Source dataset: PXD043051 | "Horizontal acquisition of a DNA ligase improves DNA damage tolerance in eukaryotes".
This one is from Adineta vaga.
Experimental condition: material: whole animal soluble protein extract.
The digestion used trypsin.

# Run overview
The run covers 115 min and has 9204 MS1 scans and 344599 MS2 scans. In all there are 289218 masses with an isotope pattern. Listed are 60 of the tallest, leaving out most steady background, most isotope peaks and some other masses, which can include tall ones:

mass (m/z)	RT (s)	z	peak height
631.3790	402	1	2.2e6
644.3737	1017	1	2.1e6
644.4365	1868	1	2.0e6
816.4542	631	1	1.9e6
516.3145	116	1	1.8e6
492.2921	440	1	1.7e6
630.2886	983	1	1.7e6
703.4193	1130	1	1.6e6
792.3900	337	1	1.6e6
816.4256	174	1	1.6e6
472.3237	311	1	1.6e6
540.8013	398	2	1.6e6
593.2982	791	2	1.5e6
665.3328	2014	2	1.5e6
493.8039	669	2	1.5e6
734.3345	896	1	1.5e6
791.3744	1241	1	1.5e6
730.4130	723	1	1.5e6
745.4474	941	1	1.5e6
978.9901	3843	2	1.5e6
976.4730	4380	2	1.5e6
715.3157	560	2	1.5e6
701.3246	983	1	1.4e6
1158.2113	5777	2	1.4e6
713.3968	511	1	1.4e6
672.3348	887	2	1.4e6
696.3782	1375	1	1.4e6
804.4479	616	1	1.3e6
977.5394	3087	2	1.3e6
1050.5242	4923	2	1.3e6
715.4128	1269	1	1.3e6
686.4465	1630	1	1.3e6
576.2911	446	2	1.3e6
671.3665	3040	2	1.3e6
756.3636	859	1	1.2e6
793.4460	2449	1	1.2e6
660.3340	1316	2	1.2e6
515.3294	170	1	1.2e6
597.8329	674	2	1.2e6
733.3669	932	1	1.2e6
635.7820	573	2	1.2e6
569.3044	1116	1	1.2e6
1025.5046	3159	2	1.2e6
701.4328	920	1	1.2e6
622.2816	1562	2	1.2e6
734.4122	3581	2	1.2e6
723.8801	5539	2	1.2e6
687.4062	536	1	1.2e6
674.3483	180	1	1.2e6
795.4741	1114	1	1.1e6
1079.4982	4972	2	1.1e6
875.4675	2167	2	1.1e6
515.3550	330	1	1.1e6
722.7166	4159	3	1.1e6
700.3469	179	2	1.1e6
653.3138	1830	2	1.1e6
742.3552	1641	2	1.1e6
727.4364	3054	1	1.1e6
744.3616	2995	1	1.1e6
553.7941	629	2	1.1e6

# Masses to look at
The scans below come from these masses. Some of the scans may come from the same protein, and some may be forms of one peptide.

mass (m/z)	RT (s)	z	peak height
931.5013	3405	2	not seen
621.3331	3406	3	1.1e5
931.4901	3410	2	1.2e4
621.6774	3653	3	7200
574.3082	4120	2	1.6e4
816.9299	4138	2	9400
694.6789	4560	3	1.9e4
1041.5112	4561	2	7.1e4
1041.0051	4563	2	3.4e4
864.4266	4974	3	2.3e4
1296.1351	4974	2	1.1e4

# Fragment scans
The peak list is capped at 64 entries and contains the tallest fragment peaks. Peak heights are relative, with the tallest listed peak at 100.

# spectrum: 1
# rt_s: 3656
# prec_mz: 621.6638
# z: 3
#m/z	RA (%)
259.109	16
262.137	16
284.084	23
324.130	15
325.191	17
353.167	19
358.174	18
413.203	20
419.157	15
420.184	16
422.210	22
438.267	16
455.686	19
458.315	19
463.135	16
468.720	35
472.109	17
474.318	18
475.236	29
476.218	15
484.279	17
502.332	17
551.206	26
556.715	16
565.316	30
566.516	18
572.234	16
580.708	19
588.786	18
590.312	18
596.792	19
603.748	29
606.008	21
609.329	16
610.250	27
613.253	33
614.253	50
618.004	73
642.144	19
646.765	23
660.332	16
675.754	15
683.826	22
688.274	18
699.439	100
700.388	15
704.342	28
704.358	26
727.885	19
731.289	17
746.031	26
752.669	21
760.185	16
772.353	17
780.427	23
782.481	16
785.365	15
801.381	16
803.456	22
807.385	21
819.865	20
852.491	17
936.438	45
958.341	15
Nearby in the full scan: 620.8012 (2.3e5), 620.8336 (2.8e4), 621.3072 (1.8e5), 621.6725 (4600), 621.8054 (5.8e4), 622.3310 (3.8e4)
Putative peptide: not identified

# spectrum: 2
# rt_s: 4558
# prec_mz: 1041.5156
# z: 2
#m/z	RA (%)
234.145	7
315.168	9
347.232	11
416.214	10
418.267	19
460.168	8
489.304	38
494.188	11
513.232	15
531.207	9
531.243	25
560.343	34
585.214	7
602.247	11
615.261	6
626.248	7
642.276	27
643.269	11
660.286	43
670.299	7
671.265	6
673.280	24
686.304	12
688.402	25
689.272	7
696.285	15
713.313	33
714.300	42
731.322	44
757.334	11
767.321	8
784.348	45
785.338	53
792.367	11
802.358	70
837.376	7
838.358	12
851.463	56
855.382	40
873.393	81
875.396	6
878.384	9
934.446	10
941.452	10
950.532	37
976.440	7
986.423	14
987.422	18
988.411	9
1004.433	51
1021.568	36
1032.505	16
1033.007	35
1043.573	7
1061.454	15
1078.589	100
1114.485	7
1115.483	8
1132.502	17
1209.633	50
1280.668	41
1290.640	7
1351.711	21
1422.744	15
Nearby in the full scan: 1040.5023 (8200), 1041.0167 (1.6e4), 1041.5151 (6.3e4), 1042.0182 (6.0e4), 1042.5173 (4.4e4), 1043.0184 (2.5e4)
Putative peptide: SLNTDEAAAMGAVYQAAALSK (0.65) or SLNTDEAAAMGAVYQAAAISK (0.35)
I/L variants: identical fragment masses.
Explained peaks for the first candidate: 234.15 -> y2 +SK | 347.23 -> y3 +L | 418.27 -> y4 +A | 489.30 -> y5 +A | 560.34 -> y6 +A | 688.40 -> y7 +Q | 851.46 -> y8 +Y | 950.53 -> y9 +V | 1021.57 -> y10 +A | 1078.59 -> y11 +G | 1209.63 -> y12 +M | 1280.67 -> y13 +A | 1351.71 -> y14 +A | 1422.74 -> y15 +A | 941.45 -> y19^2+ | 315.17 -> b3 +SLN | 416.21 -> b4 +T | 531.24 -> b5 +D | 660.29 -> b6 +E | 731.32 -> b7 +A | 802.36 -> b8 +A | 873.39 -> b9 +A | 1004.43 -> b10 +M | 1061.45 -> b11 +G | 1132.50 -> b12 +A | 513.23 -> b5-18 | 642.28 -> b6-18 | 713.31 -> b7-18 | 714.30 -> b7-17 | 784.35 -> b8-18 | 785.34 -> b8-17 | 855.38 -> b9-18 | 986.42 -> b10-18 | 987.42 -> b10-17 | 1114.49 -> b12-18 | 1115.48 -> b12-17 | 976.44 -> a10 | 1032.51 -> prec-18^2+ | 1033.01 -> prec-17^2+ | 460.17 -> int NTDE

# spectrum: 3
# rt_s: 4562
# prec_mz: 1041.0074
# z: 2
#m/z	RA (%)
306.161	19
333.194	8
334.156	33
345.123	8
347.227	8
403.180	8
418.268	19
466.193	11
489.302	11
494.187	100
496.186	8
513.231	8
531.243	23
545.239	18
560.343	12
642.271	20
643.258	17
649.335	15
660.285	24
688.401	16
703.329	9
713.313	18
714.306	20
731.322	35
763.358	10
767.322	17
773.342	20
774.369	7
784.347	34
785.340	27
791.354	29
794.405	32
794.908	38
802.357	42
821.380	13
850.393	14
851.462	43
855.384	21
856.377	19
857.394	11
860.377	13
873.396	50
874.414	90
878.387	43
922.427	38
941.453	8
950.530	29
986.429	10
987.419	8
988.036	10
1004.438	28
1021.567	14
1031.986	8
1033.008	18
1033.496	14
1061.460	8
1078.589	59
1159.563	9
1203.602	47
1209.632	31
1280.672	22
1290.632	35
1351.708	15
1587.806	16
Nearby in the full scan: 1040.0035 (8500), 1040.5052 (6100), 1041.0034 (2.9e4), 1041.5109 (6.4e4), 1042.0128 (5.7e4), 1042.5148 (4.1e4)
Putative peptide: no peptide assigned

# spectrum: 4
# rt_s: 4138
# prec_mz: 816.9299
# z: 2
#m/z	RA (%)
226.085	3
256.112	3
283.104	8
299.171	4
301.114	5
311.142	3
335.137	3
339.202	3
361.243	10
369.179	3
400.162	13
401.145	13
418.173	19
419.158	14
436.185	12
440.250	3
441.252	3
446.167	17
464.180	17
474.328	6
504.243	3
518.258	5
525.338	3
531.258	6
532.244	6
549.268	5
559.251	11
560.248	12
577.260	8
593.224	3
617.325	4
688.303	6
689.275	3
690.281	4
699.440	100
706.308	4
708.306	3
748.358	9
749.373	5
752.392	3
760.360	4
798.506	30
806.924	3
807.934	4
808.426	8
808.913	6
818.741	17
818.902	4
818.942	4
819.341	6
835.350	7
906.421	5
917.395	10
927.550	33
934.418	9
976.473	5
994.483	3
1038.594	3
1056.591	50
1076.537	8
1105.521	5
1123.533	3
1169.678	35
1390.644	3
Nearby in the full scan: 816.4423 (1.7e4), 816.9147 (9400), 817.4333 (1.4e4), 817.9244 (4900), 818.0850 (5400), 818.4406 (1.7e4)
Putative peptide: ENGYLEEVPQLTIK (0.99)
Explained peaks: 361.24 -> y3 +TIK | 474.33 -> y4 +L | 699.44 -> y6 +PQ | 798.51 -> y7 +V | 927.55 -> y8 +E | 1056.59 -> y9 +E | 1169.68 -> y10 +L | 301.11 -> b3 +ENG | 464.18 -> b4 +Y | 577.26 -> b5 +L | 706.31 -> b6 +E | 835.35 -> b7 +E | 934.42 -> b8 +V | 1038.59 -> y9-18 | 226.09 -> b2-18 | 283.10 -> b3-18 | 446.17 -> b4-18 | 559.25 -> b5-18 | 688.30 -> b6-18 | 689.28 -> b6-17 | 917.40 -> b8-17 | 436.19 -> a4 | 549.27 -> a5 | 906.42 -> a8 | 807.93 -> prec-18^2+ | 335.14 -> int NGY | 339.20 -> int PQL | 440.25 -> int PQLT
Probable co-eluting peptide: LQGEVEDLMVDVER, 2+, precursor 816.40. Ions: 299.17 -> b3 | 518.26 -> y4 | 617.33 -> y5 | 976.47 -> y8 | 1105.52 -> y9 | 1390.64 -> y12

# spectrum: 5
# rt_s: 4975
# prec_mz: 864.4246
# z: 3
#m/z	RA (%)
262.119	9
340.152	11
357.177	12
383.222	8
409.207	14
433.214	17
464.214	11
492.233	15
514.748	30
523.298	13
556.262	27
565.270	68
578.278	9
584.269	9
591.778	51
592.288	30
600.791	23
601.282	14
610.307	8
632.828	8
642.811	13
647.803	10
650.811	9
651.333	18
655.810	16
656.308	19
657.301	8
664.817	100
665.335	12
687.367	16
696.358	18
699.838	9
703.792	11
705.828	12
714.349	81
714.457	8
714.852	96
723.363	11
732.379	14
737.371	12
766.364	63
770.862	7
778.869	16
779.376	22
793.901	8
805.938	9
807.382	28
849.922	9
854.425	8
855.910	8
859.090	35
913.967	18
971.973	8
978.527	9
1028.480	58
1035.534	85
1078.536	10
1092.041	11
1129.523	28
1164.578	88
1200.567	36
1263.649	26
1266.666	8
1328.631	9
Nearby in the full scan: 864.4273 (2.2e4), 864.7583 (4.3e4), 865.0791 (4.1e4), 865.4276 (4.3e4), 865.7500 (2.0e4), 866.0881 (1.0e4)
Putative peptide: HVLSANNEYTAQVEGLVDEIDFK (0.99)
Explained peaks: 409.21 -> y3 +DFK | 651.33 -> y5 +EI | 766.36 -> y6 +D | 978.53 -> y8 +LV | 1035.53 -> y9 +G | 1164.58 -> y10 +E | 1263.65 -> y11 +V | 696.36 -> y12^2+ +Q | 433.21 -> b8^2+ | 1028.48 -> b9 +Y | 514.75 -> b9^2+ | 1129.52 -> b10 +T | 565.27 -> b10^2+ | 1200.57 -> b11 +A | 600.79 -> b11^2+ | 1328.63 -> b12 +Q | 664.82 -> b12^2+ | 714.35 -> b13^2+ +V | 778.87 -> b14^2+ +E | 807.38 -> b15^2+ +G | 1092.04 -> b20^2+ | 723.36 -> y13-17^2+ | 556.26 -> b10-18^2+ | 591.78 -> b11-18^2+ | 655.81 -> b12-18^2+ | 656.31 -> b12-17^2+ | 705.83 -> b13-17^2+ | 357.18 -> int QVE | 464.21 -> int YTAQ | 714.85 -> b13^2+ M+1 | 779.38 -> b14^2+ M+1

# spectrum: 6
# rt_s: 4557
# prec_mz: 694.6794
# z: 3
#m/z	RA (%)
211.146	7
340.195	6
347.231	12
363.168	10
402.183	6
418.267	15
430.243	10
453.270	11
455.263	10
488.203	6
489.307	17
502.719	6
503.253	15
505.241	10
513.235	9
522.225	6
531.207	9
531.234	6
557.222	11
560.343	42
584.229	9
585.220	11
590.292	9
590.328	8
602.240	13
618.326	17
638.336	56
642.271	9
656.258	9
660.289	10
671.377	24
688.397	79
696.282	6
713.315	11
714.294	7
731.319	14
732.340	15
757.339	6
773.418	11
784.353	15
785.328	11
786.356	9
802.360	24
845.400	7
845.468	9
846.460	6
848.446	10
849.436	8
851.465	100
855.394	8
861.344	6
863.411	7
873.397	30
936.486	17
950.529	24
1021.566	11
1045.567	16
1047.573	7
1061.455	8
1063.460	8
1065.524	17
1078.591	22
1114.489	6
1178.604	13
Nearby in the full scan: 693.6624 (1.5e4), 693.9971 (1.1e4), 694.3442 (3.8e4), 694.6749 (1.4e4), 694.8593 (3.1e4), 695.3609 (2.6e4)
Putative peptide: SLNTDEAAAMGAVYQAAALSK (0.65) or SLNTDEAAAMGAVYQAAAISK (0.35)
I/L variants: identical fragment masses.
Explained peaks for the first candidate: 347.23 -> y3 +LSK | 418.27 -> y4 +A | 489.31 -> y5 +A | 560.34 -> y6 +A | 688.40 -> y7 +Q | 851.47 -> y8 +Y | 950.53 -> y9 +V | 1021.57 -> y10 +A | 1078.59 -> y11 +G | 531.23 -> b5 | 660.29 -> b6 +E | 731.32 -> b7 +A | 802.36 -> b8 +A | 873.40 -> b9 +A | 1061.46 -> b11 +MG | 671.38 -> y7-17 | 513.24 -> b5-18 | 642.27 -> b6-18 | 713.32 -> b7-18 | 714.29 -> b7-17 | 784.35 -> b8-18 | 785.33 -> b8-17 | 855.39 -> b9-18 | 1114.49 -> b12-18 | 845.40 -> a9 | 363.17 -> int YQA
Probable co-eluting peptide: LPLEYTLEWPK, 2+, precursor 694.88. Ions: 211.15 -> b2 | 430.24 -> y3 | 453.27 -> b4 | 773.42 -> y6 | 936.49 -> y7 | 1065.52 -> y8

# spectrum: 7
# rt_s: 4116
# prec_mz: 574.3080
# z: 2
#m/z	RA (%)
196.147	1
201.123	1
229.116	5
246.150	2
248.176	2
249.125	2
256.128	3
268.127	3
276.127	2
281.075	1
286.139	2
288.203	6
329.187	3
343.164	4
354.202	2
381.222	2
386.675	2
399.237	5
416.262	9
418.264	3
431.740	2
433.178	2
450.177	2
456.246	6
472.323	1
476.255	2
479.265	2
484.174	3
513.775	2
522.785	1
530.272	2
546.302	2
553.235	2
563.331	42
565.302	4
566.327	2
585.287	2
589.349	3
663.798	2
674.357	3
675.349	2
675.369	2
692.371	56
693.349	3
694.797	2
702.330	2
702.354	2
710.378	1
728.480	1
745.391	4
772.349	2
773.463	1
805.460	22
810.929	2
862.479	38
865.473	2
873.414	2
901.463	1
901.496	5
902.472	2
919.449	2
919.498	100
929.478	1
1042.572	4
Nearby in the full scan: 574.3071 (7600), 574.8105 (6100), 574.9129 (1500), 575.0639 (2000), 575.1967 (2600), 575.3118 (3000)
Putative peptide: DLGGLEFQIR (0.99)
Explained peaks: 288.20 -> y2 +IR | 416.26 -> y3 +Q | 563.33 -> y4 +F | 692.37 -> y5 +E | 805.46 -> y6 +L | 862.48 -> y7 +G | 431.74 -> y7^2+ | 919.50 -> y8 +G | 229.12 -> b2 +DL | 286.14 -> b3 +G | 343.16 -> b4 +G | 456.25 -> b5 +L | 585.29 -> b6 +E | 399.24 -> y3-17 | 546.30 -> y4-17 | 674.36 -> y5-18 | 675.35 -> y5-17 | 901.50 -> y8-18 | 902.47 -> y8-17 | 268.13 -> b3-18 | 201.12 -> a2 | 565.30 -> prec-18^2+

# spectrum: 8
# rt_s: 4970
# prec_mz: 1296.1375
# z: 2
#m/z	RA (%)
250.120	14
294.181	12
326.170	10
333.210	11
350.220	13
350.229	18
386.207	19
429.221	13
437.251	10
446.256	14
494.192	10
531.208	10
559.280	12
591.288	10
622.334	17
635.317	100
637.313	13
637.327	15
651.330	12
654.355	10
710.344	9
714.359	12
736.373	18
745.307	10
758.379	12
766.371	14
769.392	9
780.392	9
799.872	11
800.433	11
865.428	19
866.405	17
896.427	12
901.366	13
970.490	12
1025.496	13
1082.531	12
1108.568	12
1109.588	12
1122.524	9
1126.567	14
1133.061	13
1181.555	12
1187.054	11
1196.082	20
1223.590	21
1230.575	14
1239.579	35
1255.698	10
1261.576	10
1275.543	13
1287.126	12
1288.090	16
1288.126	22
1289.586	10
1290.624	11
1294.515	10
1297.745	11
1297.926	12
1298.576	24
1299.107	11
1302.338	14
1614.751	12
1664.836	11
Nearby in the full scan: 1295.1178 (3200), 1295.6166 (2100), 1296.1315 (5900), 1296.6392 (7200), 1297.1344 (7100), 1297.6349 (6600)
The same neutral mass as scan 5, in a different charge state and at about the same time. Shared peaks include scan 5's b13^2+, y5 and y6.
Putative peptide: HVLSANNEYTAQVEGLVDEIDFK (0.90)
Explained peaks: 294.18 -> y2 +FK | 651.33 -> y5 +EID | 766.37 -> y6 +D | 350.22 -> b3 +HVL | 437.25 -> b4 +S | 622.33 -> b6 +AN | 736.37 -> b7 +N | 865.43 -> b8 +E | 714.36 -> b13^2+ | 1287.13 -> prec-18^2+

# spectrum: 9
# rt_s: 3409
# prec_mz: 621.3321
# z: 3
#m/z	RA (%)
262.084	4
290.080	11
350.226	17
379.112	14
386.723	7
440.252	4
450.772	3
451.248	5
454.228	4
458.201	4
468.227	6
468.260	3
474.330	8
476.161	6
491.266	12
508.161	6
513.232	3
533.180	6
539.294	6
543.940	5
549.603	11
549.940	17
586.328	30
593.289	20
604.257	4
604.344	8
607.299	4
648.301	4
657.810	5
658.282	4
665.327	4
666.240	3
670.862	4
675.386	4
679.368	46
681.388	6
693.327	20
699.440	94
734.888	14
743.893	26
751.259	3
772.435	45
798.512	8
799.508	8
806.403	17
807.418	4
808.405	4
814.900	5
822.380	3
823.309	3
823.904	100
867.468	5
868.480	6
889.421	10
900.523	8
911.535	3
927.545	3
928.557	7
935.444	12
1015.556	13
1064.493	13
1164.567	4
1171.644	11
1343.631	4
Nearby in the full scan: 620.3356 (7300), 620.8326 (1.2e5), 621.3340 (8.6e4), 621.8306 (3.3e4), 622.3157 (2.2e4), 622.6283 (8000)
Against scan 4, the neutral mass is about 229.13 Da heavier. Shared peaks include scan 4's y4, y6, y7 and y8. Shifted by that mass: scan 4's b5 to 806.40 (b7 here), b6 to 935.44 (b8 here), b7 to 1064.49 (b9 here).
Putative peptide: TKENGYLEEVPQLTIK (0.90)
Explained peaks: 474.33 -> y4 | 699.44 -> y6 +PQ | 350.23 -> y6^2+ | 798.51 -> y7 +V | 927.55 -> y8 +E | 693.33 -> b6 | 806.40 -> b7 +L | 935.44 -> b8 +E | 468.23 -> b8^2+ | 1064.49 -> b9 +E | 743.89 -> y13-17^2+ | 808.41 -> y14-17^2+ | 513.23 -> b5-17 | 665.33 -> a6 | 440.25 -> int PQLT | 454.23 -> int EVPQ

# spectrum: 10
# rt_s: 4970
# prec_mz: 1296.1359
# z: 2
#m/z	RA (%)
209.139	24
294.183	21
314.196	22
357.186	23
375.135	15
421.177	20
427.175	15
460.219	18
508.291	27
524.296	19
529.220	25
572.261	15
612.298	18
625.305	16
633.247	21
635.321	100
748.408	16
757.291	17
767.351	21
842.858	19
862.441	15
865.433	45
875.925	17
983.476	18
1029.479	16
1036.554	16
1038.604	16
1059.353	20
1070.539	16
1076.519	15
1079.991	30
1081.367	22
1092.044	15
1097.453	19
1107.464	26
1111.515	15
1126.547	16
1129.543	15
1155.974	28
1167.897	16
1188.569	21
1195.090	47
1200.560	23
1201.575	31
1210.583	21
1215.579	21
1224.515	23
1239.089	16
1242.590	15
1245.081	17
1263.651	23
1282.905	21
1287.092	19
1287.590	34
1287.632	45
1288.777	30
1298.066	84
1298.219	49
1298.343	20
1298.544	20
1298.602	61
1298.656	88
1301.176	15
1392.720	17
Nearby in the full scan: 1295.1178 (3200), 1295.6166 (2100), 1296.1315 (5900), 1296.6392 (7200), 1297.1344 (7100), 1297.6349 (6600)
Same neutral mass as scan 5, in a different charge state and at about the same time. Recurring here: scan 5's b10, b11, b20^2+ and y11.
Putative peptide: HVLSANNEYTAQVEGLVDEIDFK (0.90)
Explained peaks: 294.18 -> y2 +FK | 1263.65 -> y11 | 508.29 -> b5 | 865.43 -> b8 +NNE | 1129.54 -> b10 +YT | 1200.56 -> b11 +A | 1092.04 -> b20^2+ | 1111.52 -> b10-18 | 209.14 -> a2 | 1287.63 -> prec-17^2+

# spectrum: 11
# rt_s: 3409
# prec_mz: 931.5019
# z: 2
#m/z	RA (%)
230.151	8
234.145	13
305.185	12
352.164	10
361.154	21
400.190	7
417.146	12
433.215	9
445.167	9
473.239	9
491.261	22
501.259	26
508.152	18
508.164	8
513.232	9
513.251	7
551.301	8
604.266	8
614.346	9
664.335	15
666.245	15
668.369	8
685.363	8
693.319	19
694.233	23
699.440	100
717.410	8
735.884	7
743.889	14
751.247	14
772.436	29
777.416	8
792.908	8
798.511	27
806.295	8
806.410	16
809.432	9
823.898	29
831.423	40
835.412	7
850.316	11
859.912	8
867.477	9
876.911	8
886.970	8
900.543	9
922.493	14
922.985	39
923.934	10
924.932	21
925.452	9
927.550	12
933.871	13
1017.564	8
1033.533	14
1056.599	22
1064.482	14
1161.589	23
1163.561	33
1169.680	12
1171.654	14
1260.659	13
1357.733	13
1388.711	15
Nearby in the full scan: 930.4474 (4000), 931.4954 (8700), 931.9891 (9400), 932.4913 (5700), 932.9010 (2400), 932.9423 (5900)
Same neutral mass as scan 9, at another charge and at about the same time. The peaks in common include scan 9's b6, b7, b9, y6, y7 and y8.
Putative peptide: TKENGYLEEVPQLTIK (0.90)
Explained peaks: 699.44 -> y6 | 798.51 -> y7 +V | 927.55 -> y8 +E | 1056.60 -> y9 +E | 1169.68 -> y10 +L | 230.15 -> b2 +TK | 473.24 -> b4 +EN | 693.32 -> b6 +GY | 806.41 -> b7 +L | 1064.48 -> b9 +EE | 1163.56 -> b10 +V | 743.89 -> y13-17^2+ | 513.23 -> b5-17 | 792.91 -> b14-18^2+ | 922.49 -> prec-18^2+ | 922.99 -> prec-17^2+

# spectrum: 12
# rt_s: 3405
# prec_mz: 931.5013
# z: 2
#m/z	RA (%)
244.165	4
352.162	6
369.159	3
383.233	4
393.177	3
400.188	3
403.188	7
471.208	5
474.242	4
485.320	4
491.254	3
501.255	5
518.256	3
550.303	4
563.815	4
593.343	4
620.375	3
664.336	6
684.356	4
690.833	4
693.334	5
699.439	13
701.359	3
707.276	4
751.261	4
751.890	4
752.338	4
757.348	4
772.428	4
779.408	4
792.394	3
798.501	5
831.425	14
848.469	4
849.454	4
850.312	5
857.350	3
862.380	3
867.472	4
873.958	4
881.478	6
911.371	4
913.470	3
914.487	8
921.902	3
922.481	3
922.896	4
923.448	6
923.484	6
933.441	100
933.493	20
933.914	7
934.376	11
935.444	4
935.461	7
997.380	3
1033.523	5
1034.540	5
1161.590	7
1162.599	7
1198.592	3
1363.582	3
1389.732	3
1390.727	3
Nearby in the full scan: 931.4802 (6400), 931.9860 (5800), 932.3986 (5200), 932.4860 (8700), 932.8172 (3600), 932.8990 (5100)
Same precursor as scan 11 and at about the same time. Shared peaks include scan 11's b6, y6 and y7.
Putative peptide: TKENGYLEEVPQLTIK (0.90)
Explained peaks: 699.44 -> y6 | 798.50 -> y7 +V | 693.33 -> b6 | 935.44 -> b8 +LE | 849.45 -> b15-18^2+ | 922.48 -> prec-18^2+

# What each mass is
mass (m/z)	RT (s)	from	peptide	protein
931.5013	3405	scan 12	TKENGYLEEVPQLTIK	Hypoxia up-regulated protein 1 (A0A814I0F3)
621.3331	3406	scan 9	TKENGYLEEVPQLTIK	Hypoxia up-regulated protein 1 (A0A814I0F3)
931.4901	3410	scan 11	TKENGYLEEVPQLTIK	Hypoxia up-regulated protein 1 (A0A814I0F3)
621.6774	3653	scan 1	unassigned	-
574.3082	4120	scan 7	DLGGLEFQIR	Hypoxia up-regulated protein 1 (A0A814I0F3)
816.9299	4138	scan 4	ENGYLEEVPQLTIK	Hypoxia up-regulated protein 1 (A0A814I0F3)
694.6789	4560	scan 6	SLNTDEAAAMGAVYQAAALSK (I or L uncertain)	Hypoxia up-regulated protein 1 (A0A814I0F3)
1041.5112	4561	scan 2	SLNTDEAAAMGAVYQAAALSK (I or L uncertain)	Hypoxia up-regulated protein 1 (A0A814I0F3)
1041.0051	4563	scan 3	unassigned	-
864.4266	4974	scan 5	HVLSANNEYTAQVEGLVDEIDFK	Hypoxia up-regulated protein 1 (A0A814I0F3)
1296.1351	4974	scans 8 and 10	HVLSANNEYTAQVEGLVDEIDFK	Hypoxia up-regulated protein 1 (A0A814I0F3)

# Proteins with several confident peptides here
- Scans 2, 4, 5, 6, 7, 8, 9, 10, 11 and 12: 5 peptides of Hypoxia up-regulated protein 1 (JYZ213_LOCUS16941, A0A814I0F3, Adineta steineri). These scans cover residues 242-257, 264-273, 310-332 and 459-479 of its 995 residues.